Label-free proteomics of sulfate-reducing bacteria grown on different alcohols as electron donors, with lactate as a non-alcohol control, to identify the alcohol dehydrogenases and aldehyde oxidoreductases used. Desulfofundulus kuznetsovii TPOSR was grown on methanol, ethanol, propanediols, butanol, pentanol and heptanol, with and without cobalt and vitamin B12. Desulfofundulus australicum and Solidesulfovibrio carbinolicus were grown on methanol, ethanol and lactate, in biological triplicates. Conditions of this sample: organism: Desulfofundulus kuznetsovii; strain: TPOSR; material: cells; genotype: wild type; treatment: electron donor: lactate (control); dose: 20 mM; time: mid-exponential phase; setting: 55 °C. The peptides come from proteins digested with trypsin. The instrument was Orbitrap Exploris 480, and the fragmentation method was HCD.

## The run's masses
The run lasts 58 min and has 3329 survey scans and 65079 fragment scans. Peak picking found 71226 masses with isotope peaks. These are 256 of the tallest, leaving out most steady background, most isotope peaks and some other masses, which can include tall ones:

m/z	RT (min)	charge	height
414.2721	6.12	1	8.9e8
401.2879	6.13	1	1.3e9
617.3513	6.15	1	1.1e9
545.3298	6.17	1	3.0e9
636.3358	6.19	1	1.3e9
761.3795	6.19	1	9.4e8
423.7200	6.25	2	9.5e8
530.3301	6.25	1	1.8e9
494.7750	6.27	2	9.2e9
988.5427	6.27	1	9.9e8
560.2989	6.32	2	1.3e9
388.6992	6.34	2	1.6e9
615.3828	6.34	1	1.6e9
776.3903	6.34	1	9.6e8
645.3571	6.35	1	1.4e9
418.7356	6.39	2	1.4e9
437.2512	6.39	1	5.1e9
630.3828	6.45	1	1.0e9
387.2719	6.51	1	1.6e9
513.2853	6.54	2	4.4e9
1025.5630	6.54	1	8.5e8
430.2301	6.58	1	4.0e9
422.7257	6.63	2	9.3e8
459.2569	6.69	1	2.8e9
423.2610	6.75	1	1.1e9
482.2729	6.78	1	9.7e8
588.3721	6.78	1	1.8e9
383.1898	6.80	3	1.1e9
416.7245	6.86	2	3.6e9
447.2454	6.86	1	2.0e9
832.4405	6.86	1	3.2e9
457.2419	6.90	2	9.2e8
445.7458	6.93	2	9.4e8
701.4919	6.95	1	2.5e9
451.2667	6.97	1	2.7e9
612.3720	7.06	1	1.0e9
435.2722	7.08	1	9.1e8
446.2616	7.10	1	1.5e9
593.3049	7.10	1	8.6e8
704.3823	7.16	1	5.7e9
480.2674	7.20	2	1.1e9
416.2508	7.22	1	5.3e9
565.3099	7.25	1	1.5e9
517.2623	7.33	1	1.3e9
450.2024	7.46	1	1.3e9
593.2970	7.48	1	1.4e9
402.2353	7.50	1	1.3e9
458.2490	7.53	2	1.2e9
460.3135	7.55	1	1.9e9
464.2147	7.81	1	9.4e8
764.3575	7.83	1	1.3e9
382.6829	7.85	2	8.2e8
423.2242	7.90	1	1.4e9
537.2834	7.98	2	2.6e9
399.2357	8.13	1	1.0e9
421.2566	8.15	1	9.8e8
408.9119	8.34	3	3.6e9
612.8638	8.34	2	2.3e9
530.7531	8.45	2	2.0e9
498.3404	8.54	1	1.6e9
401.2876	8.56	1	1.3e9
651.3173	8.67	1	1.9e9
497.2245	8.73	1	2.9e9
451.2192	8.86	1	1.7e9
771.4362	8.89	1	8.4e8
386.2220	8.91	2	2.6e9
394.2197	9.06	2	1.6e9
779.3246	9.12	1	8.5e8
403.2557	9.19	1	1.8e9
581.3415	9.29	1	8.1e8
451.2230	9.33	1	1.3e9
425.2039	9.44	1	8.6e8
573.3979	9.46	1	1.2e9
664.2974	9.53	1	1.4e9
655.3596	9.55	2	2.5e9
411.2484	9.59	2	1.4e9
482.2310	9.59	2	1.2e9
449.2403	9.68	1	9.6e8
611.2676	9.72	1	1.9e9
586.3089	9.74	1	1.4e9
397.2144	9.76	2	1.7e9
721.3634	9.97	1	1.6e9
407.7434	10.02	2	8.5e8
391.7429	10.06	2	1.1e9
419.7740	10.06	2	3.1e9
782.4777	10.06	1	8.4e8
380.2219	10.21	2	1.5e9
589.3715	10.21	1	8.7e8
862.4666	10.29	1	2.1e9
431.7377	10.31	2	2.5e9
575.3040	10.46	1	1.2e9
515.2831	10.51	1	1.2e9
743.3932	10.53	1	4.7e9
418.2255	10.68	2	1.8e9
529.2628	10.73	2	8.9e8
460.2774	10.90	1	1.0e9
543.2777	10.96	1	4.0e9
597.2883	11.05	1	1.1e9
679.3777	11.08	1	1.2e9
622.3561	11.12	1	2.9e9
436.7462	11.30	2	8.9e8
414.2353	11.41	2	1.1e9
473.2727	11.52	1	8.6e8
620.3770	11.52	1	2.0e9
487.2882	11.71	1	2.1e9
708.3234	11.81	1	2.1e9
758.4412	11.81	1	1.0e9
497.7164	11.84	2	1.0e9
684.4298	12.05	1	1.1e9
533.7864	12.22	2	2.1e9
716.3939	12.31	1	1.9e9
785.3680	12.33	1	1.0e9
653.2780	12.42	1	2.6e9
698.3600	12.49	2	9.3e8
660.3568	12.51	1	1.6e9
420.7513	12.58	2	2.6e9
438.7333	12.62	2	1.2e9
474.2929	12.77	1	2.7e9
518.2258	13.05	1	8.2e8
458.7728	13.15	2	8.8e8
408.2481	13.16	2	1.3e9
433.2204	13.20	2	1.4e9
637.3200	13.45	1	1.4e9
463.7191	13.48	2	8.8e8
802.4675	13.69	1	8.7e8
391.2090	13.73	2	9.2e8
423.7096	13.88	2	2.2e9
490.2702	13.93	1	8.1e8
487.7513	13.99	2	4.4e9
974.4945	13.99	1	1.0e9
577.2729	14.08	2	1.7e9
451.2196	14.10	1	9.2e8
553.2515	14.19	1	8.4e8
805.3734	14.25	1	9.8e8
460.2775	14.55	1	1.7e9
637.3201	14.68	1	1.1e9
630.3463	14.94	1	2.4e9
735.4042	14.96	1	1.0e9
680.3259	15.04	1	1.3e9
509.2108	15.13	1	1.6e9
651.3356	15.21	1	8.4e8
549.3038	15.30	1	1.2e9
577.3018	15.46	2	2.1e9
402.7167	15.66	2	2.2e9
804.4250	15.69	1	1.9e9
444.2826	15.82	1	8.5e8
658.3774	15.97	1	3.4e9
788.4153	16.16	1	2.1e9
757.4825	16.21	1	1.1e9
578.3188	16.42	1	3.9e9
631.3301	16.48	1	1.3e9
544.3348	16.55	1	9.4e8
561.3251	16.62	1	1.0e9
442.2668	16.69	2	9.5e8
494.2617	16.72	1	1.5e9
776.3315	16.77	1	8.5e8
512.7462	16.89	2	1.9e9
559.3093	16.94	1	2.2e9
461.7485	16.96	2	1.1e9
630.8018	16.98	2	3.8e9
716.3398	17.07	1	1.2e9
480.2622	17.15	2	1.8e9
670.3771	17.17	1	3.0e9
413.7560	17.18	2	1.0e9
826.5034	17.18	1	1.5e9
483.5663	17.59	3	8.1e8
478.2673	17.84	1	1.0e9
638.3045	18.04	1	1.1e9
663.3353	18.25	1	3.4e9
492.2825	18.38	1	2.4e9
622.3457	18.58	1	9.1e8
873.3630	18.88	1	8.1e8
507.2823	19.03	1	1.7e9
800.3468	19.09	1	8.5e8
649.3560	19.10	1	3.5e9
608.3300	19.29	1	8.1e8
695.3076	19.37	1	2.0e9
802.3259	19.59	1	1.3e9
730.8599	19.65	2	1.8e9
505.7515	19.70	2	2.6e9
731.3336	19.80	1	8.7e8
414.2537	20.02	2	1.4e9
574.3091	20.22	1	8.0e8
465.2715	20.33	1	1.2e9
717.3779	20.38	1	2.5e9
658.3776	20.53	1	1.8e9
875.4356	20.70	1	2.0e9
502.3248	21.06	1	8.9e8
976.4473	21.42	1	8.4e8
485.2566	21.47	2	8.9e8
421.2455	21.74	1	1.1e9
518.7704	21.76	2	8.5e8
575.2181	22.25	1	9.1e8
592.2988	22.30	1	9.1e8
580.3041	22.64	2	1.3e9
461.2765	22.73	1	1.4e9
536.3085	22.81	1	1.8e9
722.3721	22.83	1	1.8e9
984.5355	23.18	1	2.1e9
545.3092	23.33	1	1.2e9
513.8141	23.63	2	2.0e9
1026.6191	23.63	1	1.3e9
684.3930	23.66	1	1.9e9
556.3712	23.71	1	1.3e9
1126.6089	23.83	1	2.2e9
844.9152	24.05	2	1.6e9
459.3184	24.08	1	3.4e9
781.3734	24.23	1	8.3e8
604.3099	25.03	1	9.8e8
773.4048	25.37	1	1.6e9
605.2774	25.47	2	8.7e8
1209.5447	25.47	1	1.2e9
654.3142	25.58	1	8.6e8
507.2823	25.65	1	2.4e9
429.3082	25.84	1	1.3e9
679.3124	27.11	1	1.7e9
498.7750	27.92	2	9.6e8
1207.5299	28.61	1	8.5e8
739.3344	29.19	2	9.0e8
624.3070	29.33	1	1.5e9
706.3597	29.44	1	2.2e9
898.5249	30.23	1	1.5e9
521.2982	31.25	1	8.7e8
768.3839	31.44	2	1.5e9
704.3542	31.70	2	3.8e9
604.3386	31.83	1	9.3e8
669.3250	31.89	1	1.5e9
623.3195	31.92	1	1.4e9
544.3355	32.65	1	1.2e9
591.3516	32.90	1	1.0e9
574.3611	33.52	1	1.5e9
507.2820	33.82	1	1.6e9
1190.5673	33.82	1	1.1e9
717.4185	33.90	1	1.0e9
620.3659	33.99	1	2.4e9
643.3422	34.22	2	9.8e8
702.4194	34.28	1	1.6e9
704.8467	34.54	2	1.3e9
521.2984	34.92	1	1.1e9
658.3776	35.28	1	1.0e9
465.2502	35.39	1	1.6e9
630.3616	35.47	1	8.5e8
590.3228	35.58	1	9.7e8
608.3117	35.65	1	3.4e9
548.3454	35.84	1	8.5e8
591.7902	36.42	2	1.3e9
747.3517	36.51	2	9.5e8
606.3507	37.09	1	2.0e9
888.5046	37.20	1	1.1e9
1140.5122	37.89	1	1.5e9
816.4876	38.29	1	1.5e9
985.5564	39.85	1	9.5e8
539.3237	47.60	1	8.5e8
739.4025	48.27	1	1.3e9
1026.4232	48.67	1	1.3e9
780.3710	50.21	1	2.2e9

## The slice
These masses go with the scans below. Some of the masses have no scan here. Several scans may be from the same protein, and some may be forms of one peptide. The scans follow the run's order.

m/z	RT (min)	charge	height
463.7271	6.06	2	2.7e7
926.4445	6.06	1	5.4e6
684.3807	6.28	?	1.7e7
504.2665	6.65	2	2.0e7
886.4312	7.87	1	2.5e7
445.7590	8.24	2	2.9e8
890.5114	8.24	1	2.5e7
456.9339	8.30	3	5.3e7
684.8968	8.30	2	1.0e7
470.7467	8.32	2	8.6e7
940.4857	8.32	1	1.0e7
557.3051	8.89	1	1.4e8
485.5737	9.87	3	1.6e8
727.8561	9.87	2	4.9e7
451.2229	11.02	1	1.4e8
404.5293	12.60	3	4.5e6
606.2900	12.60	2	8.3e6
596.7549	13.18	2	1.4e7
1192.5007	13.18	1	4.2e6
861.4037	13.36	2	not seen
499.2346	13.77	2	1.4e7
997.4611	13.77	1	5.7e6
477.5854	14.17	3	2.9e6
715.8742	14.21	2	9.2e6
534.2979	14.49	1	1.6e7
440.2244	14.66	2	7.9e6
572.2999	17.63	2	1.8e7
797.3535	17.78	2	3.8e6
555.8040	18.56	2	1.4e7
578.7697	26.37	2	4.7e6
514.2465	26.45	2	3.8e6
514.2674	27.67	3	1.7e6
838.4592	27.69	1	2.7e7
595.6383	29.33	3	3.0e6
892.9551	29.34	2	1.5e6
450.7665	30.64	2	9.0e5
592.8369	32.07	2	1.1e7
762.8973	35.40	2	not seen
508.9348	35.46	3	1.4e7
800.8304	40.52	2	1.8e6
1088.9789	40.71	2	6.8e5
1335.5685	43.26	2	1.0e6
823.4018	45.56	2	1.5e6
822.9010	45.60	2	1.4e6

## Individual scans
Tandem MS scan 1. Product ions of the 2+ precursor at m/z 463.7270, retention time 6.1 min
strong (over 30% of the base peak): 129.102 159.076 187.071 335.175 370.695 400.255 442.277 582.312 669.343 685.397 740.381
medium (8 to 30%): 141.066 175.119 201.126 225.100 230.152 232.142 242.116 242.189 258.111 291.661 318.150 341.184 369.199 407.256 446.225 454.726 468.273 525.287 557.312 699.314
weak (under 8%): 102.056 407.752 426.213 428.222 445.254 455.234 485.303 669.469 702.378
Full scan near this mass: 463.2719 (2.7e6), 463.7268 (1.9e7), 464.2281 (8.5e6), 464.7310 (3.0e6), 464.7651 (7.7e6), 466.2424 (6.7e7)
Ions assigned:
175.119	y1 +R
232.142	y2 +G
369.199	y3 +H
468.273	y4 +V
525.287	y5 +G
582.312	y6 +G
291.661	y6++
669.343	y7 +S
335.175	y7++
740.381	y8 +A
370.695	y8++
187.071	b2 +GE
258.111	b3 +A
426.213	y9-H2O++
159.076	a2
454.726	prec-H2O++
102.056	Imm-E
Assignment: GEASGGVHGR - firm
Protein: Succinate dehydrogenase / fumarate reductase flavoprotein subunit (SAMN02745218_02776, A0A1M5DB92, Desulfofundulus australicus)

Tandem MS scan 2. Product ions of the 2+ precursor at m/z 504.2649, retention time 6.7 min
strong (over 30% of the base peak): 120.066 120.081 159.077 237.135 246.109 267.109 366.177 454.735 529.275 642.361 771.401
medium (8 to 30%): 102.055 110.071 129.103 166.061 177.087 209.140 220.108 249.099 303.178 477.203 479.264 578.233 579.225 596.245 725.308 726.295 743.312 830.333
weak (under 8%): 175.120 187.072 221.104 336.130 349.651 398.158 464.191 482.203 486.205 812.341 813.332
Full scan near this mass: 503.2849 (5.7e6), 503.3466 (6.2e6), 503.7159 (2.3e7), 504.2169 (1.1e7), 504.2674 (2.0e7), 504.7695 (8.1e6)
Ions assigned:
175.120	y1 +R
303.178	y3 +AG
529.275	y5 +PE
642.361	y6 +I
771.401	y7 +E
454.735	y8++ +H
237.135	b2 +VH
366.177	b3 +E
479.264	b4 +I
209.140	a2
249.099	HE-H2O internal
267.109	HE internal
102.055	Imm-E
110.071	Imm-H
Assignment: VHEIPEAGR - good
Protein: DNA gyrase subunit A (gyrA, A0A1M6D0Y0, Desulfofundulus thermosubterraneus)

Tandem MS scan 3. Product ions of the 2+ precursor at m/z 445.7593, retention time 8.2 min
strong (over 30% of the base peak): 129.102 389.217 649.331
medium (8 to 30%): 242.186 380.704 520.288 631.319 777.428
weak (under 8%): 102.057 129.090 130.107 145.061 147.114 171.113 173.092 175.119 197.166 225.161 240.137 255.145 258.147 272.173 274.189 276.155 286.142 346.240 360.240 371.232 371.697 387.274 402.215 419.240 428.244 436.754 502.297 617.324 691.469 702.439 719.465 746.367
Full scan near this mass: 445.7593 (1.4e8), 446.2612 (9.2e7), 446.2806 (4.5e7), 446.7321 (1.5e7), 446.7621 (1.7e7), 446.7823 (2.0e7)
Ions assigned:
175.119	y1 +R
272.173	y2 +P
419.240	y3 +F
520.288	y4 +T
649.331	y5 +E
777.428	y6 +K
389.217	y6++
242.186	b2 +LK
371.232	b3 +E
255.145	y2-NH3
402.215	y3-NH3
631.319	y5-H2O
380.704	y6-NH3++
225.161	b2-NH3
436.754	prec-H2O++
258.147	KE internal
102.057	Imm-E
Assignment: LKETFPR - firm
Protein: Succinate dehydrogenase / fumarate reductase flavoprotein subunit (SAMN02745218_02776, A0A1M5DB92, Desulfofundulus australicus)

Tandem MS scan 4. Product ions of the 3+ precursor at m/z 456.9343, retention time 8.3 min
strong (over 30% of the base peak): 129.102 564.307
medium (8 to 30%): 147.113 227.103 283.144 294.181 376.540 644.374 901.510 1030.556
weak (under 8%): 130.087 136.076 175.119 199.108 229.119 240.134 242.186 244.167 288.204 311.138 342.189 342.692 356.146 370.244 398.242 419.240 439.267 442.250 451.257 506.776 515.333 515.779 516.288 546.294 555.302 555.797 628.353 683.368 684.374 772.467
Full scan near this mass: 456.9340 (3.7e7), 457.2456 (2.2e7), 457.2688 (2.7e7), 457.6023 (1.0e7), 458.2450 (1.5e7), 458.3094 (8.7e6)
Ions assigned:
175.119	y1 +R
288.204	y2 +L
515.333	y4 +NL
644.374	y5 +E
772.467	y6 +K
901.510	y7 +E
451.257	y7++
1030.556	y8 +E
515.779	y8++
564.307	y9++ +P
376.540	y9+++
628.353	y10++ +K
419.240	y10+++
242.186	b2 +LK
442.250	y7-H2O++
506.776	y8-H2O++
555.302	y9-H2O++
555.797	y9-NH3++
199.108	PE-CO internal
227.103	PE internal
356.146	PEE internal
Assignment: LKPEEKENLLR - firm
Protein: Succinate dehydrogenase / fumarate reductase flavoprotein subunit (SAMN02745218_02776, A0A1M5DB92, Desulfofundulus australicus)

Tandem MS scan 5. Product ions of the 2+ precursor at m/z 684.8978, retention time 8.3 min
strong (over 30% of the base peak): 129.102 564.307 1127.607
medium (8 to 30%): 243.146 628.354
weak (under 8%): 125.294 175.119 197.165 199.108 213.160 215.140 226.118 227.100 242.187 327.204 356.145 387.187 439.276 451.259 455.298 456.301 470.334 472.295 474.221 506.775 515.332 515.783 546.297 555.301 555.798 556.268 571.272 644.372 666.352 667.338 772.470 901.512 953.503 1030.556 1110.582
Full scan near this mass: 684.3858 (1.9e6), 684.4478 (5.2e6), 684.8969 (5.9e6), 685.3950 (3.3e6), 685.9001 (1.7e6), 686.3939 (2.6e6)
Same neutral mass as scan 4, in a different charge state and at about the same time. The peaks in common include that scan's y5, y6, y7, y7++, y8, y8++, y9++ and y10++.
Ions assigned:
175.119	y1 +R
515.332	y4 +NLL
644.372	y5 +E
772.470	y6 +K
901.512	y7 +E
451.259	y7++
1030.556	y8 +E
515.783	y8++
1127.607	y9 +P
564.307	y9++
628.354	y10++ +K
242.187	b2 +LK
506.775	y8-H2O++
1110.582	y9-NH3
555.301	y9-H2O++
555.798	y9-NH3++
356.145	PEE internal
387.187	EEK internal
Assignment: LKPEEKENLLR - firm
Protein: Succinate dehydrogenase / fumarate reductase flavoprotein subunit (SAMN02745218_02776, A0A1M5DB92, Desulfofundulus australicus)

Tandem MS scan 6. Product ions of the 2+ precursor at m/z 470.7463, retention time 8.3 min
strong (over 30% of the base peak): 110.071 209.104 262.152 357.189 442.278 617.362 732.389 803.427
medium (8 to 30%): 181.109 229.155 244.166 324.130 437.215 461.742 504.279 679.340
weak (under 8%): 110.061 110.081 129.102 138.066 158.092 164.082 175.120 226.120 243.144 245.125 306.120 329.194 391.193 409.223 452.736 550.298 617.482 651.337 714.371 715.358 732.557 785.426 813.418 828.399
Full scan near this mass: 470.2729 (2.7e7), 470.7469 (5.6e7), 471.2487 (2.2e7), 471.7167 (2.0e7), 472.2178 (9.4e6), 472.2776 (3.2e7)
Ions assigned:
175.120	y1 +R
262.152	y2 +S
391.193	y3 +E
504.279	y4 +L
617.362	y5 +L
732.389	y6 +D
803.427	y7 +A
209.104	b2 +HA
324.130	b3 +D
437.215	b4 +L
550.298	b5 +L
679.340	b6 +E
158.092	y1-NH3
245.125	y2-NH3
714.371	y6-H2O
715.358	y6-NH3
306.120	b3-H2O
181.109	a2
409.223	a4
461.742	prec-H2O++
110.071	Imm-H
Assignment: HADLLESR - firm
Protein: Succinate dehydrogenase / fumarate reductase flavoprotein subunit (SAMN02745218_02776, A0A1M5DB92, Desulfofundulus australicus)

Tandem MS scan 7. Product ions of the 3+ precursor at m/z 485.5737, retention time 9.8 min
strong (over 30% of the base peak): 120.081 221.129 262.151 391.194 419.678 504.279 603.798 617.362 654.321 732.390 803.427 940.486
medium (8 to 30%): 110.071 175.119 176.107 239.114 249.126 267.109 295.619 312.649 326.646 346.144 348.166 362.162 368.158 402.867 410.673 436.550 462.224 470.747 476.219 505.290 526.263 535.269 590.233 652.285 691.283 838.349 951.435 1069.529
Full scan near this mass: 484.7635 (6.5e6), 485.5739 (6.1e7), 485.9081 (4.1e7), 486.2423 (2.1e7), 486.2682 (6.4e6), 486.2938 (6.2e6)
Against scan 6, this peptide measures about 514.22 Da heavier. Recurring here: that scan's y1, y2, y3, y4, y5, y6 and y7. Moved by the same mass: scan 6's b3 to 838.349 (b7 here), b4 to 951.435 (b8 here).
Ions assigned:
175.119	y1 +R
262.151	y2 +S
391.194	y3 +E
504.279	y4 +L
617.362	y5 +L
732.390	y6 +D
803.427	y7 +A
940.486	y8 +H
470.747	y8++
1069.529	y9 +E
535.269	y9++
603.798	y10++ +H
402.867	y10+++
654.321	y11++ +T
436.550	y11+++
249.126	b2 +FT
652.285	b5 +HEH
326.646	b5++
362.162	b6++ +A
838.349	b7 +D
419.678	b7++
951.435	b8 +L
476.219	b8++
526.263	y9-H2O++
410.673	b7-H2O++
221.129	a2
239.114	TH internal
267.109	HE internal
368.158	THE internal
110.071	Imm-H
120.081	Imm-F
Assignment: FTHEHADLLESR - firm
Protein: Succinate dehydrogenase / fumarate reductase flavoprotein subunit (SAMN02745218_02776, A0A1M5DB92, Desulfofundulus australicus)

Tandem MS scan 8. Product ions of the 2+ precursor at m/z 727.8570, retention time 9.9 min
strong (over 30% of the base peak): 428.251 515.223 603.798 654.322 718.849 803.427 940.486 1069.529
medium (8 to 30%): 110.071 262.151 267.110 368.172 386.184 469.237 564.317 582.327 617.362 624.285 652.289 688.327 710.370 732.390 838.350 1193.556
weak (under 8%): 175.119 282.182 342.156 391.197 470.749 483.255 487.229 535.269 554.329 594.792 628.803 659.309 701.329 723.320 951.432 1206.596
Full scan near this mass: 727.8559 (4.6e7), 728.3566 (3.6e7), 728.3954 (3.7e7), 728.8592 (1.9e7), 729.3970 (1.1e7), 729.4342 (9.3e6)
Same neutral mass as scan 7, at another charge and at about the same time. Shared peaks include scan 7's y6, y7, y8, y8++, y9, y9++, y10++ and y11++.
Ions assigned:
175.119	y1 +R
262.151	y2 +S
391.197	y3 +E
617.362	y5 +LL
732.390	y6 +D
803.427	y7 +A
940.486	y8 +H
470.749	y8++
1069.529	y9 +E
535.269	y9++
1206.596	y10 +H
603.798	y10++
654.322	y11++ +T
386.184	b3 +FTH
515.223	b4 +E
652.289	b5 +H
723.320	b6 +A
838.350	b7 +D
951.432	b8 +L
1193.556	b10 +LE
594.792	y10-H2O++
368.172	b3-H2O
487.229	a4
718.849	prec-H2O++
267.110	HE internal
110.071	Imm-H
Assignment: FTHEHADLLESR - firm
Protein: Succinate dehydrogenase / fumarate reductase flavoprotein subunit (SAMN02745218_02776, A0A1M5DB92, Desulfofundulus australicus)

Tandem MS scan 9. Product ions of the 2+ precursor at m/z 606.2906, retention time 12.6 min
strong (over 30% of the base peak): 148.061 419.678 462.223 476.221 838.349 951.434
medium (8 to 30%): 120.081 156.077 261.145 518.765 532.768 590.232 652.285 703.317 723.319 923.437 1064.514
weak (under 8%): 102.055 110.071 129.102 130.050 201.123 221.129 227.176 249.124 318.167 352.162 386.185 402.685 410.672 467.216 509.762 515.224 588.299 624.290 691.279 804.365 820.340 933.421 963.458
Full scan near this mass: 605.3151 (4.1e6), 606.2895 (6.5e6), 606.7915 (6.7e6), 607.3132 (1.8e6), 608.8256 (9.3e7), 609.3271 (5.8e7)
Against scan 7, this peptide measures about 243.13 Da lighter. Shared peaks include that scan's b2, b5, b7, b7++, b8 and b8++. Shifted by that mass: that scan's y3 to 148.061 (y1 here), y4 to 261.145 (y2 here).
Ions assigned:
148.061	y1 +E
261.145	y2 +L
963.458	y8
249.124	b2 +FT
386.185	b3 +H
515.224	b4 +E
652.285	b5 +H
723.319	b6 +A
838.349	b7 +D
419.678	b7++
951.434	b8 +L
476.221	b8++
1064.514	b9 +L
532.768	b9++
130.050	y1-H2O
820.340	b7-H2O
410.672	b7-H2O++
933.421	b8-H2O
467.216	b8-H2O++
221.129	a2
624.290	a5
923.437	a8
227.176	LL internal
102.055	Imm-E
110.071	Imm-H
120.081	Imm-F
Assignment: FTHEHADLLE - firm
Protein: Succinate dehydrogenase / fumarate reductase flavoprotein subunit (SAMN02745218_02776, A0A1M5DB92, Desulfofundulus australicus)

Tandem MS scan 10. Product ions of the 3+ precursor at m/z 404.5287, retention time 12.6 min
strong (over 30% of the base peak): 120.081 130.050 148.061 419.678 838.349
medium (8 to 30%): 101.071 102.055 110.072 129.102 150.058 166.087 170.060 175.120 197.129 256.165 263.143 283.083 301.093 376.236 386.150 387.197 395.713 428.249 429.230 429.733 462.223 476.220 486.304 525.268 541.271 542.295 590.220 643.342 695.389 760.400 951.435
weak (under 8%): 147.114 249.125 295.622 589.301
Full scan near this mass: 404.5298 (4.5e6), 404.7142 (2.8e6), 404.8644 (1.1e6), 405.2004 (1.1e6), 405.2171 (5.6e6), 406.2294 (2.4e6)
Same neutral mass as scan 9, in a different charge state and at about the same time. The peaks in common include that scan's b2, b7, b7++, b8, b8++ and y1.
Ions assigned:
148.061	y1 +E
249.125	b2 +FT
838.349	b7
419.678	b7++
951.435	b8 +L
476.220	b8++
130.050	y1-H2O
102.055	Imm-E
110.072	Imm-H
120.081	Imm-F
Assignment: FTHEHADLLE - fair
Protein: Succinate dehydrogenase / fumarate reductase flavoprotein subunit (SAMN02745218_02776, A0A1M5DB92, Desulfofundulus australicus), if the peptide is right

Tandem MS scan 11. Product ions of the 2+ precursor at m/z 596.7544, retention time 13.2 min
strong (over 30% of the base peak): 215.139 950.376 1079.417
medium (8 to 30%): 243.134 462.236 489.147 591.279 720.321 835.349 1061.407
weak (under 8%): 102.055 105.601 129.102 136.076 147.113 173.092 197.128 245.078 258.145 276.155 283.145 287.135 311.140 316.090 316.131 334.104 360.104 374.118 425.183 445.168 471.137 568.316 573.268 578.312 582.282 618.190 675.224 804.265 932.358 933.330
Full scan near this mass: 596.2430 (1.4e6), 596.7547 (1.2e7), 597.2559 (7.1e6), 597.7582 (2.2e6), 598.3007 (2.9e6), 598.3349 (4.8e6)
Ions assigned:
147.113	y1 +K
276.155	y2 +E
462.236	y3 +W
591.279	y4 +E
720.321	y5 +E
835.349	y6 +D
950.376	y7 +D
1079.417	y8 +E
243.134	b2 +IE
129.102	y1-H2O
258.145	y2-H2O
573.268	y4-H2O
287.135	y4-H2O++
932.358	y7-H2O
1061.407	y8-H2O
215.139	a2
245.078	ED internal
316.131	EW internal
360.104	EDD internal
374.118	DEE internal
489.147	EDDE internal
102.055	Imm-E
Assignment: IEDDEEWEK - firm
Protein: UPF0473 protein SAMN02745219_02278 (SAMN02745219_02278, A0A1M6ICS9, Desulfofundulus thermosubterraneus)

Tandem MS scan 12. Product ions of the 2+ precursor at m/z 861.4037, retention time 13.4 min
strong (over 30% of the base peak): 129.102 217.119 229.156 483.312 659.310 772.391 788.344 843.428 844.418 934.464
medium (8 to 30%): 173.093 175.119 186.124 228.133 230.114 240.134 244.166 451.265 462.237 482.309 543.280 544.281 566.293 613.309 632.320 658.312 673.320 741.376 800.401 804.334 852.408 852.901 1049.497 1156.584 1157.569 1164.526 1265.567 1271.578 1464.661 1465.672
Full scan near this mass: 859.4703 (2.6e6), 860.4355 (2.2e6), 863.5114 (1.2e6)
Ions assigned:
175.119	y1 +R
451.265	y3 +IY
566.293	y4 +D
934.464	y8
1049.497	y9 +D
1164.526	y10 +D
1265.567	y11 +T
1464.661	y13 +AQ
673.320	b6
788.344	b7 +D
240.134	b2-H2O
852.408	prec-H2O++
852.901	prec-NH3++
1465.672	y13 isotope
Assignment: KEAQTDDPGVDDIYR - firm
Protein: Lon protease (lon, A0A1M6FKV4, Desulfofundulus thermosubterraneus)

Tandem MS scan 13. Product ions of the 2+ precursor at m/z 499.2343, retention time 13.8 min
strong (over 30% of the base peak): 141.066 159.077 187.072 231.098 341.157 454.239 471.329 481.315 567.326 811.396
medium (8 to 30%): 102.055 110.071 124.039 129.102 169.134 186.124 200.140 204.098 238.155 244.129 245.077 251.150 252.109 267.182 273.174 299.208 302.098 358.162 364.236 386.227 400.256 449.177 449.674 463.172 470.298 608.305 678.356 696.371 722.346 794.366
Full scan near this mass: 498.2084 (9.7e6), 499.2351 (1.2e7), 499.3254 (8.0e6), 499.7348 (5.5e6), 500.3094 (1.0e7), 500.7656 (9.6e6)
Ions assigned:
204.098	y2 +NA
341.157	y3 +H
454.239	y4 +L
567.326	y5 +L
696.371	y6 +E
811.396	y7 +D
187.072	b2 +GE
302.098	b3 +D
794.366	b7
678.356	y6-H2O
159.077	a2
245.077	ED internal
251.150	LH internal
252.109	HN internal
358.162	DEL internal
364.236	LLH internal
102.055	Imm-E
110.071	Imm-H
Assignment: GEDELLHNA - firm
Protein: O-acetyl-ADP-ribose deacetylase (Regulator of RNase III), contains Macro domain (SAMN02745218_00430, A0A1M4U829, Desulfofundulus australicus)

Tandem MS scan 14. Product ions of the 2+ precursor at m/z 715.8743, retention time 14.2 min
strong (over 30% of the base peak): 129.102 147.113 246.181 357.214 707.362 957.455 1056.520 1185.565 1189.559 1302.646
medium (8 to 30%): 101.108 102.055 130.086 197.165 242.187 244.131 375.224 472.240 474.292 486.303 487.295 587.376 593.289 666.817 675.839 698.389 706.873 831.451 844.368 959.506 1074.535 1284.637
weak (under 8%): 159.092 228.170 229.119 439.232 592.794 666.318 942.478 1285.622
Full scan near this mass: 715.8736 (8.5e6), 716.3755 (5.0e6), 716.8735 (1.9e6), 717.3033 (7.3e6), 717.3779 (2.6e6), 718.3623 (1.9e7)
Ions assigned:
147.113	y1 +K
246.181	y2 +V
375.224	y3 +E
474.292	y4 +V
587.376	y5 +L
831.451	y7 +DE
959.506	y8 +Q
1074.535	y9 +D
1189.559	y10 +D
1302.646	y11 +L
242.187	b2 +KL
357.214	b3 +D
472.240	b4 +D
844.368	b7 +QDE
957.455	b8 +L
1056.520	b9 +V
1185.565	b10 +E
593.289	b10++
1284.637	b11 +V
129.102	y1-H2O
130.086	y1-NH3
228.170	y2-H2O
942.478	y8-NH3
1285.622	y11-NH3
101.108	a1
706.873	prec-H2O++
707.362	prec-NH3++
229.119	LD internal
102.055	Imm-E
Assignment: KLDDQDELVEVK - firm
Protein: DNA gyrase subunit A (gyrA, A0A1M6D0Y0, Desulfofundulus thermosubterraneus)

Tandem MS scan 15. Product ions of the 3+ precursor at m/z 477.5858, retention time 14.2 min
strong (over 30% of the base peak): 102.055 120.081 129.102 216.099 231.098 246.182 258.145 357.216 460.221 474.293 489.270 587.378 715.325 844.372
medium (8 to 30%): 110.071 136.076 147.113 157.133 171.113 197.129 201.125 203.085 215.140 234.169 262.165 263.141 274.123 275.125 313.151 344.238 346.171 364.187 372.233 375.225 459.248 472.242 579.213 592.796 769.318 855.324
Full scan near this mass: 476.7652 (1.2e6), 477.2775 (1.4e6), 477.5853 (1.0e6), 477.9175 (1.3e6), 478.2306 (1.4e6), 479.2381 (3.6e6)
The same neutral mass as scan 14, in a different charge state and at about the same time. Recurring here: that scan's b3, b4, b7, y1, y2, y3, y4 and y5.
Ions assigned:
147.113	y1 +K
246.182	y2 +V
375.225	y3 +E
474.293	y4 +V
587.378	y5 +L
357.216	b3 +KLD
472.242	b4 +D
715.325	b6 +QD
844.372	b7 +E
129.102	y1-H2O
102.055	Imm-E
Assignment: KLDDQDELVEVK - firm
Protein: DNA gyrase subunit A (gyrA, A0A1M6D0Y0, Desulfofundulus thermosubterraneus)

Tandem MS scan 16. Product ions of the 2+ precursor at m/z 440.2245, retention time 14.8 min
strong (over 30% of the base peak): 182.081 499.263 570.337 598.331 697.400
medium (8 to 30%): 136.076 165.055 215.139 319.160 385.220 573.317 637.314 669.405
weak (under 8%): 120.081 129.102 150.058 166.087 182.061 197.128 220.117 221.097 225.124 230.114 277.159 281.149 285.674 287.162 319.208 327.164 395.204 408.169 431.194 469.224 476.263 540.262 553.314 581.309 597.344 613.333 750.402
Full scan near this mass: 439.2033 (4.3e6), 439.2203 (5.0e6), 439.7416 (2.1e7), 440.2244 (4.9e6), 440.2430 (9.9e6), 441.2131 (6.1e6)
Ions assigned:
469.224	y3 +M[+15.9949]FR
540.262	y4 +A
637.314	y5 +P
319.160	y5++
750.402	y6 +L
476.263	y4-CH4SO
573.317	y5-CH4SO
287.162	y5-CH4SO++
225.124	b2-H2O
215.139	a2
120.081	Imm-F
Assignment: ELPAM[+15.9949]FR - fair
Protein: Succinate dehydrogenase / fumarate reductase flavoprotein subunit (SAMN02745218_02776, A0A1M5DB92, Desulfofundulus australicus), if the peptide is right

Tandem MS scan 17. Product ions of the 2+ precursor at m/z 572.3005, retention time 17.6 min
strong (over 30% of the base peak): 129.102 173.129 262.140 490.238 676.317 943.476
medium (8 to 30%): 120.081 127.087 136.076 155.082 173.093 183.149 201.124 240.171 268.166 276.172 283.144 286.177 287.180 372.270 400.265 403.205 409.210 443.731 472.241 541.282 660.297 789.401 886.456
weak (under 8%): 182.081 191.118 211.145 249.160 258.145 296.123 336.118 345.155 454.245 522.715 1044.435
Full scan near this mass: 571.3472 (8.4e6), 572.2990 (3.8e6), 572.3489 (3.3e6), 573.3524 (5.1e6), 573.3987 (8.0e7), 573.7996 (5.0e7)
Ions assigned:
403.205	y4
490.238	y5 +S
676.317	y6 +W
789.401	y7 +I
886.456	y8 +P
443.731	y8++
943.476	y9 +G
472.241	y9++
201.124	b2 +TV
258.145	b3 +G
173.129	a2
127.087	GP-CO internal
155.082	GP internal
183.149	PI-CO internal
211.145	PI internal
268.166	GPI internal
454.245	GPIW internal
541.282	PIWSG internal
Assignment: TVGPIWSGGNR - firm
Protein: O-acetyl-ADP-ribose deacetylase (Regulator of RNase III), contains Macro domain (SAMN02745218_00430, A0A1M4U829, Desulfofundulus australicus)

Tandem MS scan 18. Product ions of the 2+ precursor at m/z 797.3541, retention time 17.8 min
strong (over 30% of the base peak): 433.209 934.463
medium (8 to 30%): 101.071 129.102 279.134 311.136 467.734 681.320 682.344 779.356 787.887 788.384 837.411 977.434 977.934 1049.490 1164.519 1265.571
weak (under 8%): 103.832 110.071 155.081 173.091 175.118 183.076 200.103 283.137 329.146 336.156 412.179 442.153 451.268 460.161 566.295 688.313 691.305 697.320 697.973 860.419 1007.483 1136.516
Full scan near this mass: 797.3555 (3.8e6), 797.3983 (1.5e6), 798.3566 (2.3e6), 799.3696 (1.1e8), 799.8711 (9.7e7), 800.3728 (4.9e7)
Against scan 12, the neutral mass is about 128.10 Da lighter. Shared peaks include that scan's y1, y3, y4, y8, y9, y10 and y11.
Ions assigned:
175.118	y1 +R
451.268	y3 +IY
566.295	y4 +D
681.320	y5 +D
837.411	y7 +GV
934.463	y8 +P
467.734	y8++
1049.490	y9 +D
1164.519	y10 +D
1265.571	y11 +T
697.320	y12++ +Q
329.146	b3 +EAQ
688.313	y12-H2O++
183.076	b2-H2O
311.136	b3-H2O
412.179	b4-H2O
173.091	a2
155.081	PG internal
200.103	AQ internal
101.071	Imm-Q
Assignment: EAQTDDPGVDDIYR - firm
Protein: Lon protease (lon, A0A1M6FKV4, Desulfofundulus thermosubterraneus)

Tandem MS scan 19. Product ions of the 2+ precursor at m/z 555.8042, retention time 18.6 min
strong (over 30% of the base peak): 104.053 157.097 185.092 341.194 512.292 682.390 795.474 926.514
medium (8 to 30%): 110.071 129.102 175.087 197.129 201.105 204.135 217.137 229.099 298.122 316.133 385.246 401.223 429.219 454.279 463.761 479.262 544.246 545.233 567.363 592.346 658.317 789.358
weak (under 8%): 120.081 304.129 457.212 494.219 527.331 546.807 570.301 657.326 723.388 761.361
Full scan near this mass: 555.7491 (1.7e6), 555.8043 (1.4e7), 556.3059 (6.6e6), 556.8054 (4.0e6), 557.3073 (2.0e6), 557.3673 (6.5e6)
Ions assigned:
204.135	y2 +GK
341.194	y3 +H
454.279	y4 +I
567.363	y5 +I
682.390	y6 +D
795.474	y7 +I
926.514	y8 +M
463.761	y8++
512.292	y9++ +P
185.092	b2 +SP
316.133	b3 +M
429.219	b4 +I
544.246	b5 +D
657.326	b6 +I
129.102	y1-H2O
298.122	b3-H2O
157.097	a2
401.223	a4
201.105	PM-CO internal
229.099	PM internal
457.212	PMID internal
479.262	DIIH internal
104.053	Imm-M
110.071	Imm-H
Assignment: SPMIDIIHGK - firm
Protein: Succinate dehydrogenase / fumarate reductase flavoprotein subunit (SAMN02745218_02776, A0A1M5DB92, Desulfofundulus australicus)

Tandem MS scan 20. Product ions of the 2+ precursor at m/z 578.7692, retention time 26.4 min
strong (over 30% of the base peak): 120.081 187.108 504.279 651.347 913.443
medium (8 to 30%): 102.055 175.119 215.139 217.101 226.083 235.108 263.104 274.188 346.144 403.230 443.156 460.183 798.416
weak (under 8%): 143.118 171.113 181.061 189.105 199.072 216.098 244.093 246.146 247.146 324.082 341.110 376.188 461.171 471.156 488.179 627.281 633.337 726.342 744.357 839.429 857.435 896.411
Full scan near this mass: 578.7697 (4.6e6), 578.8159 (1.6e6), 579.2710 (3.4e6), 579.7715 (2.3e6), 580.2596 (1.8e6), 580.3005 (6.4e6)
Ions assigned:
175.119	y1 +R
274.188	y2 +V
403.230	y3 +E
504.279	y4 +T
651.347	y5 +F
798.416	y6 +F
913.443	y7 +D
244.093	b2 +EN
633.337	y5-H2O
896.411	y7-NH3
226.083	b2-H2O
341.110	b3-H2O
488.179	b4-H2O
102.055	a1
216.098	a2
235.108	DF-CO internal
263.104	DF internal
120.081	Imm-F
Assignment: ENDFFTEVR - firm
Protein: O-acetyl-ADP-ribose deacetylase (Regulator of RNase III), contains Macro domain (SAMN02745218_00430, A0A1M4U829, Desulfofundulus australicus)

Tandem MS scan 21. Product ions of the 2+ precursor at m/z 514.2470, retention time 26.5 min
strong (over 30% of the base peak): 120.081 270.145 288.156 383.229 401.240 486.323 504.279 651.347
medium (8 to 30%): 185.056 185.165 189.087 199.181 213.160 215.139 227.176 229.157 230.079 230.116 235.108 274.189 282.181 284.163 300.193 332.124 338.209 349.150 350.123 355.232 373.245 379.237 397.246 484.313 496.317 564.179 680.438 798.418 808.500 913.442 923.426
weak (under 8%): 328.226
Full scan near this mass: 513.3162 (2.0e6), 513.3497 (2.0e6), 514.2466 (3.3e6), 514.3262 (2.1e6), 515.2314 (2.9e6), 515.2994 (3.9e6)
Against scan 20, the neutral mass is about 129.04 Da lighter. Recurring here: scan 20's y2, y4, y5, y6 and y7.
Ions assigned:
274.189	y2 +VR
504.279	y4 +TE
651.347	y5 +F
798.418	y6 +F
913.442	y7 +D
230.079	b2 +ND
349.150	a3
120.081	Imm-F
Assignment: NDFFTEVR - firm
Protein: O-acetyl-ADP-ribose deacetylase (Regulator of RNase III), contains Macro domain (SAMN02745218_00430, A0A1M4U829, Desulfofundulus australicus)

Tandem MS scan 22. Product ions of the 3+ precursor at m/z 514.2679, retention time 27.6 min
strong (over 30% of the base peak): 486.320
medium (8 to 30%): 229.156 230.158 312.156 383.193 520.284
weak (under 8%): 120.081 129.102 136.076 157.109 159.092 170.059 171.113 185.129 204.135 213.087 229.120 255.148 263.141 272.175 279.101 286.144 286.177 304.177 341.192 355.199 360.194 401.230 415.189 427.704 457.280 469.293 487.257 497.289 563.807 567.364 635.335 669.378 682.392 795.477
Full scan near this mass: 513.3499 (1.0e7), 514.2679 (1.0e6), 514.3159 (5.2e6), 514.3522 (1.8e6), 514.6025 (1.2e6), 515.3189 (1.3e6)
Against scan 19, the neutral mass is about 430.19 Da heavier. The peaks in common include that scan's y2, y3, y5, y6 and y7.
Ions assigned:
204.135	y2 +GK
341.192	y3 +H
567.364	y5 +II
682.392	y6 +D
795.477	y7 +I
520.284	y9++ +PM[+15.9949]
563.807	y10++ +S
129.102	y1-H2O
272.175	a2
159.092	Imm-W
Assignment: WLDSPM[+15.9949]IDIIHGK - good
Protein: Succinate dehydrogenase / fumarate reductase flavoprotein subunit (SAMN02745218_02776, A0A1M5DB92, Desulfofundulus australicus)

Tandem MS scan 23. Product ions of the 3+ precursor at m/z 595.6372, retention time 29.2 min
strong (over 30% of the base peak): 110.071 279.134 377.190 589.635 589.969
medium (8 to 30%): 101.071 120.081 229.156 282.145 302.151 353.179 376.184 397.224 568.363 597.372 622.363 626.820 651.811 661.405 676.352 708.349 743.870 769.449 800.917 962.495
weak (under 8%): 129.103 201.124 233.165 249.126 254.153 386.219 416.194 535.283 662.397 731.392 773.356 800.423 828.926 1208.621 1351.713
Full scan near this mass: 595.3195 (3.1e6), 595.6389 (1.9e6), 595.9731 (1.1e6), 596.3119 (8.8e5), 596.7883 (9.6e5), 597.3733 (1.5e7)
Ions assigned:
279.134	y2 +PY
416.194	y3 +H
773.356	y6 +EEV
651.811	y10++
708.349	y11++ +I
743.870	y12++ +A
800.423	y13++ +L
828.926	y14++ +G
282.145	b3-NH3
353.179	b4-NH3
622.363	b6-NH3
626.820	b11-H2O++
1351.713	b12-H2O
676.352	b12-H2O++
101.071	a1
589.635	prec-H2O+++
589.969	prec-NH3+++
110.071	Imm-H
120.081	Imm-F
Assignment: QGLAIRFPEEEVHPY - firm
Protein: DNA gyrase subunit A (gyrA, A0A1M6D0Y0, Desulfofundulus thermosubterraneus)

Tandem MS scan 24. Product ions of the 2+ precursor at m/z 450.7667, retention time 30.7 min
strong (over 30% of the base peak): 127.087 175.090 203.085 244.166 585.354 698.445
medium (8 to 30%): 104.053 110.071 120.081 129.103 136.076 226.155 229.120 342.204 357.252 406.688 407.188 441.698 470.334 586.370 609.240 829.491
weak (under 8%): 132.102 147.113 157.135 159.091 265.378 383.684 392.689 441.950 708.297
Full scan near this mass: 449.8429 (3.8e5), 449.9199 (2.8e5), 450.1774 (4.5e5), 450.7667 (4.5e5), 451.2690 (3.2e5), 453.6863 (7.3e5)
Ions assigned:
147.113	y1 +K
244.166	y2 +P
357.252	y3 +L
470.334	y4 +L
698.445	y6 +LD
829.491	y7 +M
203.085	b2 +AM
129.103	y1-H2O
226.155	y2-H2O
175.090	a2
229.120	LD internal
342.204	LDL internal
104.053	Imm-M
Assignment: AMLDLLPK - firm
Protein: Aldehyde ferredoxin oxidoreductase (GFC01_00380, A0A6N7ILA7, Desulfofundulus thermobenzoicus)

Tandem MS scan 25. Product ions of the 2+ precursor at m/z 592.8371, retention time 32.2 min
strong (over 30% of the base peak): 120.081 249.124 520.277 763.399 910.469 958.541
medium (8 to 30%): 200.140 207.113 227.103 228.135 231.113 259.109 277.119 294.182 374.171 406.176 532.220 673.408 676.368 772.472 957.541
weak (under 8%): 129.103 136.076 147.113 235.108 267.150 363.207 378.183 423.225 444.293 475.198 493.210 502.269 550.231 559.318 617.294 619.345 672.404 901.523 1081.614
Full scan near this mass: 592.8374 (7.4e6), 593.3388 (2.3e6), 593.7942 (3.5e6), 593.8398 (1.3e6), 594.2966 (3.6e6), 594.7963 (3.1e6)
Ions assigned:
444.293	y4
559.318	y5 +D
672.404	y6 +I
957.541	y9 +GEV
228.135	b2 +NL
200.140	a2
Assignment: NLGEVIDGVIR - fair
Protein: DNA gyrase subunit A (gyrA, A0A1M6D0Y0, Desulfofundulus thermosubterraneus), if the peptide is right

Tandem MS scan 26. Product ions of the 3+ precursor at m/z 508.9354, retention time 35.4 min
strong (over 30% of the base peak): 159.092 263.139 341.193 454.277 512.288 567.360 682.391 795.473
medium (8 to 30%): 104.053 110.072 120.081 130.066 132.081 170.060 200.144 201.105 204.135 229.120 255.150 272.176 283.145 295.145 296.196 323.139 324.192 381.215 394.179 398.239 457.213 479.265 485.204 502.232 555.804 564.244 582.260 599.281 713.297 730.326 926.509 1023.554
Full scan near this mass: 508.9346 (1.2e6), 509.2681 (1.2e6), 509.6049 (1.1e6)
Compared with scan 22, this peptide measures about 16.00 Da lighter. The peaks in common include that scan's y2, y3, y5, y6 and y7. Shifted by that mass, divided by the ion's charge: that scan's y9++ to 512.288, y10++ to 555.804.
Ions assigned:
204.135	y2 +GK
341.193	y3 +H
454.277	y4 +I
567.360	y5 +I
682.391	y6 +D
795.473	y7 +I
398.239	y7++
926.509	y8 +M
1023.554	y9 +P
512.288	y9++
555.804	y10++ +S
502.232	b4
599.281	b5 +P
730.326	b6 +M
272.176	a2
229.120	LD internal
457.213	PMID internal
104.053	Imm-M
110.072	Imm-H
159.092	Imm-W
Assignment: WLDSPMIDIIHGK - firm
Protein: Succinate dehydrogenase / fumarate reductase flavoprotein subunit (SAMN02745218_02776, A0A1M5DB92, Desulfofundulus australicus)

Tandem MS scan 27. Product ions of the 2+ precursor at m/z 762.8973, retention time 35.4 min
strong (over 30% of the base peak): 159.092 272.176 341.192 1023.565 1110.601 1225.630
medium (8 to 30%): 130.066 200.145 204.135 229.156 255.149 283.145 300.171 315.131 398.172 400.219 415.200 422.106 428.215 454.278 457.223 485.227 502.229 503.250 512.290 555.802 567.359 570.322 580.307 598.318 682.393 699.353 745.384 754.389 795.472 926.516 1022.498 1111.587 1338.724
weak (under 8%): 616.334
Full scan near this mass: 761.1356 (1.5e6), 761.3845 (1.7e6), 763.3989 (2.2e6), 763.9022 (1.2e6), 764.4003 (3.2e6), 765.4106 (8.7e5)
The same neutral mass as scan 26, in a different charge state and at about the same time. The peaks in common include that scan's y4, y5, y6, y7, y8, y9, y9++ and y10++.
Ions assigned:
204.135	y2 +GK
341.192	y3 +H
454.278	y4 +I
567.359	y5 +I
682.393	y6 +D
795.472	y7 +I
926.516	y8 +M
1023.565	y9 +P
512.290	y9++
1110.601	y10 +S
555.802	y10++
1225.630	y11 +D
1338.724	y12 +L
300.171	b2 +WL
415.200	b3 +D
502.229	b4 +S
272.176	a2
754.389	prec-NH3++
159.092	Imm-W
Assignment: WLDSPMIDIIHGK - firm
Protein: Succinate dehydrogenase / fumarate reductase flavoprotein subunit (SAMN02745218_02776, A0A1M5DB92, Desulfofundulus australicus)

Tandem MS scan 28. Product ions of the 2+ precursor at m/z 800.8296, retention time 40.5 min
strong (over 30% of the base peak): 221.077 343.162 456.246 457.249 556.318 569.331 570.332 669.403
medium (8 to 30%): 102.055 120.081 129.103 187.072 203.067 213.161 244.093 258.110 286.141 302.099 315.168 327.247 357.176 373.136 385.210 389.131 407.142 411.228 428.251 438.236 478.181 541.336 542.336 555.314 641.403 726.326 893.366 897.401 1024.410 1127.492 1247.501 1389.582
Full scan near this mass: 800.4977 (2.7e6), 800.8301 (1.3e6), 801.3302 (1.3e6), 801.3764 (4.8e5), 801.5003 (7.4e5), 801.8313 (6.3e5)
Ions assigned:
221.077	y2 +DS
407.142	y4 +GE
478.181	y5 +A
286.141	b3 +VAD
893.366	b7
1024.410	b8 +M
203.067	y2-H2O
389.131	y4-H2O
102.055	Imm-E
Assignment: VADYWEEMVAGEDS - good
Protein: UPF0473 protein SAMN02745219_02278 (SAMN02745219_02278, A0A1M6ICS9, Desulfofundulus thermosubterraneus)

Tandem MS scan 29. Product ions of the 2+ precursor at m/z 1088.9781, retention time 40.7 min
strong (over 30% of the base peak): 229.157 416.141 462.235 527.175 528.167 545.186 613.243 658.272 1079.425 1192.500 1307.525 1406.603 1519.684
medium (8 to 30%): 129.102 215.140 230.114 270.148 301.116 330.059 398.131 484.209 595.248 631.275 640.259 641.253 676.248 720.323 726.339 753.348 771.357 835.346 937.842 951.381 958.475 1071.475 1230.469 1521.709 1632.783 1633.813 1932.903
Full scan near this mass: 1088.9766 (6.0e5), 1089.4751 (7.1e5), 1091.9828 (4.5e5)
Relative to scan 11, this peptide measures about 984.45 Da heavier. Shared peaks include that scan's y3, y5, y6 and y8.
Ions assigned:
462.235	y3 +WEK
720.323	y5 +EE
835.346	y6 +D
1079.425	y8 +ED
1192.500	y9 +I
1307.525	y10 +D
1406.603	y11 +V
1519.684	y12 +L
1632.783	y13 +I
1932.903	y16 +GNE
416.141	b4
545.186	b5 +E
658.272	b6 +I
771.357	b7 +L
129.102	y1-H2O
398.131	b4-H2O
527.175	b5-H2O
528.167	b5-NH3
640.259	b6-H2O
641.253	b6-NH3
753.348	b7-H2O
301.116	GNE internal
Assignment: EDGNEILVDIEDDEEWEK - firm
Protein: UPF0473 protein SAMN02745219_02278 (SAMN02745219_02278, A0A1M6ICS9, Desulfofundulus thermosubterraneus)

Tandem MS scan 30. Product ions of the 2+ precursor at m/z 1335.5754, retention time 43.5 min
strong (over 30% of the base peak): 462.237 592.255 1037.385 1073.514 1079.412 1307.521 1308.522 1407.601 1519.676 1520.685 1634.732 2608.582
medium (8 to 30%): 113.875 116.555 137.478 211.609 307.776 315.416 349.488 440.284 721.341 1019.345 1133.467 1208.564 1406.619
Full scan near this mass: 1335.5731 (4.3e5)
Ions assigned:
462.237	y3 +WEK
1079.412	y8
1307.521	y10 +DI
1406.619	y11 +V
1519.676	y12 +L
1037.385	b9
1019.345	b9-H2O
1308.522	y10 isotope
1520.685	y12 isotope
Assignment: FETDEDGNEILVDIEDDEEWEK at M+1 - good
Protein: UPF0473 protein SAMN02745219_02278 (SAMN02745219_02278, A0A1M6ICS9, Desulfofundulus thermosubterraneus)

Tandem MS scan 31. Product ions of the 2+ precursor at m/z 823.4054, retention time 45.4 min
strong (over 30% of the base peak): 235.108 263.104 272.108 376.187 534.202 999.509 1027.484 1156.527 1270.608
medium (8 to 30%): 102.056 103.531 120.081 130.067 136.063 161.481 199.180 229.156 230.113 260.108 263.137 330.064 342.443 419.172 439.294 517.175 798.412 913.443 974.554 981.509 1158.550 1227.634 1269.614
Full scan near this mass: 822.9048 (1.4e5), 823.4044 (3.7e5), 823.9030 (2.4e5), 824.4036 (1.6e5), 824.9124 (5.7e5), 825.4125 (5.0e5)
Ions assigned:
798.412	y6
913.443	y7 +D
1027.484	y8 +N
1156.527	y9 +E
1269.614	y10 +L
263.104	b2 +DF
376.187	b3 +I
235.108	a2
102.056	Imm-E
120.081	Imm-F
1270.608	y10 isotope
Assignment: DFILENDFFTEVR at M+1 - firm
Protein: O-acetyl-ADP-ribose deacetylase (Regulator of RNase III), contains Macro domain (SAMN02745218_00430, A0A1M4U829, Desulfofundulus australicus)

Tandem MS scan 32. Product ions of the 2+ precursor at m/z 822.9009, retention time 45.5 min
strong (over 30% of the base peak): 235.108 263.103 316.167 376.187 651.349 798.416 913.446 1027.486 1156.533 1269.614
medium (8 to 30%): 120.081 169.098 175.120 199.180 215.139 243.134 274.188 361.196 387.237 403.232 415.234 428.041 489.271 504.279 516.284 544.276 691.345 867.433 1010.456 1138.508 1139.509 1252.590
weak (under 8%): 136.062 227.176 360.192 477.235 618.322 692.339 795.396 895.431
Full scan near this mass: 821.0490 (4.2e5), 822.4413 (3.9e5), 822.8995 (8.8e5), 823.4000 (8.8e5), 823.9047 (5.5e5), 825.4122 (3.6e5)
Compared with scan 20, this peptide measures about 488.26 Da heavier. The peaks in common include scan 20's y1, y2, y3, y4, y5, y6 and y7.
Ions assigned:
175.120	y1 +R
274.188	y2 +V
403.232	y3 +E
504.279	y4 +T
651.349	y5 +F
798.416	y6 +F
913.446	y7 +D
1027.486	y8 +N
1156.533	y9 +E
1269.614	y10 +L
263.103	b2 +DF
376.187	b3 +I
489.271	b4 +L
895.431	y7-H2O
1010.456	y8-NH3
1139.509	y9-NH3
1252.590	y10-NH3
235.108	a2
199.180	IL-CO internal
215.139	LE-CO internal
227.176	IL internal
243.134	LE internal
477.235	FTEV internal
120.081	Imm-F
Assignment: DFILENDFFTEVR - firm
Protein: O-acetyl-ADP-ribose deacetylase (Regulator of RNase III), contains Macro domain (SAMN02745218_00430, A0A1M4U829, Desulfofundulus australicus)

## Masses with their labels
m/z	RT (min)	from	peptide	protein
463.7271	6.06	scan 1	GEASGGVHGR	Succinate dehydrogenase / fumarate reductase flavoprotein subunit (A0A1M5DB92)
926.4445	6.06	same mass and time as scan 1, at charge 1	GEASGGVHGR	Succinate dehydrogenase / fumarate reductase flavoprotein subunit (A0A1M5DB92)
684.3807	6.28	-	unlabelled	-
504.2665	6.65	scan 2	VHEIPEAGR	gyrA
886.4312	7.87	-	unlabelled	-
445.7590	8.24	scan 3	LKETFPR	Succinate dehydrogenase / fumarate reductase flavoprotein subunit (A0A1M5DB92)
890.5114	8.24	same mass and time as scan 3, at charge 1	LKETFPR	Succinate dehydrogenase / fumarate reductase flavoprotein subunit (A0A1M5DB92)
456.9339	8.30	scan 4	LKPEEKENLLR	Succinate dehydrogenase / fumarate reductase flavoprotein subunit (A0A1M5DB92)
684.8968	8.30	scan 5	LKPEEKENLLR	Succinate dehydrogenase / fumarate reductase flavoprotein subunit (A0A1M5DB92)
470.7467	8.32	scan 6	HADLLESR	Succinate dehydrogenase / fumarate reductase flavoprotein subunit (A0A1M5DB92)
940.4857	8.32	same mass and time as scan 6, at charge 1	HADLLESR	Succinate dehydrogenase / fumarate reductase flavoprotein subunit (A0A1M5DB92)
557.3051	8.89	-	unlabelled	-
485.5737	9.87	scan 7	FTHEHADLLESR	Succinate dehydrogenase / fumarate reductase flavoprotein subunit (A0A1M5DB92)
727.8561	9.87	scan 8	FTHEHADLLESR	Succinate dehydrogenase / fumarate reductase flavoprotein subunit (A0A1M5DB92)
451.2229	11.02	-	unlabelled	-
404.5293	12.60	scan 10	FTHEHADLLE (uncertain)	Succinate dehydrogenase / fumarate reductase flavoprotein subunit (A0A1M5DB92), if the peptide is right
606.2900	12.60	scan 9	FTHEHADLLE	Succinate dehydrogenase / fumarate reductase flavoprotein subunit (A0A1M5DB92)
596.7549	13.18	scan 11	IEDDEEWEK	UPF0473 protein SAMN02745219_02278 (A0A1M6ICS9)
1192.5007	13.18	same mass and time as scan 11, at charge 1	IEDDEEWEK	UPF0473 protein SAMN02745219_02278 (A0A1M6ICS9)
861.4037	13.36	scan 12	KEAQTDDPGVDDIYR	lon
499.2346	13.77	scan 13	GEDELLHNA	O-acetyl-ADP-ribose deacetylase (Regulator of RNase III), contains Macro domain (A0A1M4U829)
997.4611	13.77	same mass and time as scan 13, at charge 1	GEDELLHNA	O-acetyl-ADP-ribose deacetylase (Regulator of RNase III), contains Macro domain (A0A1M4U829)
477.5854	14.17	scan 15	KLDDQDELVEVK	gyrA
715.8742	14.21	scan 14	KLDDQDELVEVK	gyrA
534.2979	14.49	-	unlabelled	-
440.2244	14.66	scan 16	ELPAM[+15.9949]FR (uncertain)	Succinate dehydrogenase / fumarate reductase flavoprotein subunit (A0A1M5DB92), if the peptide is right
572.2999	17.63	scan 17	TVGPIWSGGNR	O-acetyl-ADP-ribose deacetylase (Regulator of RNase III), contains Macro domain (A0A1M4U829)
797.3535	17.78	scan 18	EAQTDDPGVDDIYR	lon
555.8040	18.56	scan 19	SPMIDIIHGK	Succinate dehydrogenase / fumarate reductase flavoprotein subunit (A0A1M5DB92)
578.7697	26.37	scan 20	ENDFFTEVR	O-acetyl-ADP-ribose deacetylase (Regulator of RNase III), contains Macro domain (A0A1M4U829)
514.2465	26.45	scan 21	NDFFTEVR	O-acetyl-ADP-ribose deacetylase (Regulator of RNase III), contains Macro domain (A0A1M4U829)
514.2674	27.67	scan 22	WLDSPM[+15.9949]IDIIHGK	Succinate dehydrogenase / fumarate reductase flavoprotein subunit (A0A1M5DB92)
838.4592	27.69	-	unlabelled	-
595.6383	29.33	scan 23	QGLAIRFPEEEVHPY	gyrA
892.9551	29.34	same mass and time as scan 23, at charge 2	QGLAIRFPEEEVHPY	gyrA
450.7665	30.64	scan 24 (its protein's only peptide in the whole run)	AMLDLLPK	Aldehyde ferredoxin oxidoreductase (A0A6N7ILA7) (rests on one peptide)
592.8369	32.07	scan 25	NLGEVIDGVIR (uncertain)	gyrA, if the peptide is right
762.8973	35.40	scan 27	WLDSPMIDIIHGK	Succinate dehydrogenase / fumarate reductase flavoprotein subunit (A0A1M5DB92)
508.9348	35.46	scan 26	WLDSPMIDIIHGK	Succinate dehydrogenase / fumarate reductase flavoprotein subunit (A0A1M5DB92)
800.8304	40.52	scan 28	VADYWEEMVAGEDS	UPF0473 protein SAMN02745219_02278 (A0A1M6ICS9)
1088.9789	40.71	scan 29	EDGNEILVDIEDDEEWEK	UPF0473 protein SAMN02745219_02278 (A0A1M6ICS9)
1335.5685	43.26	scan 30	FETDEDGNEILVDIEDDEEWEK at M+1	UPF0473 protein SAMN02745219_02278 (A0A1M6ICS9)
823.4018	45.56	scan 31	DFILENDFFTEVR at M+1	O-acetyl-ADP-ribose deacetylase (Regulator of RNase III), contains Macro domain (A0A1M4U829)
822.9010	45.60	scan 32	DFILENDFFTEVR	O-acetyl-ADP-ribose deacetylase (Regulator of RNase III), contains Macro domain (A0A1M4U829)

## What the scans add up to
- Scans 1, 3, 4, 5, 6, 7, 8, 9, 19, 22, 26 and 27: 8 peptides of Succinate dehydrogenase / fumarate reductase flavoprotein subunit (SAMN02745218_02776, A0A1M5DB92, Desulfofundulus australicus). These scans cover residues 21-38, 62-73, 387-399 and 455-464 of its 533 residues. Scans 10 and 16 may belong here too.
- Scans 2, 14, 15 and 23: 3 peptides of DNA gyrase subunit A (gyrA, A0A1M6D0Y0, Desulfofundulus thermosubterraneus). These scans cover residues 570-578, 641-652 and 666-680 of its 809 residues. Scan 25 may belong here too.
- Scans 11, 28, 29 and 30: 4 peptides of UPF0473 protein SAMN02745219_02278 (SAMN02745219_02278, A0A1M6ICS9, Desulfofundulus thermosubterraneus). These scans cover residues 63-98 of its 98 residues.
- Scans 12 and 18: 2 peptides of Lon protease (lon, A0A1M6FKV4, Desulfofundulus thermosubterraneus). These scans cover residues 53-67 of its 811 residues.
- Scans 13, 17, 20, 21, 31 and 32: 5 peptides of O-acetyl-ADP-ribose deacetylase (Regulator of RNase III), contains Macro domain (SAMN02745218_00430, A0A1M4U829, Desulfofundulus australicus). These scans cover residues 86-105 and 148-160 of its 185 residues.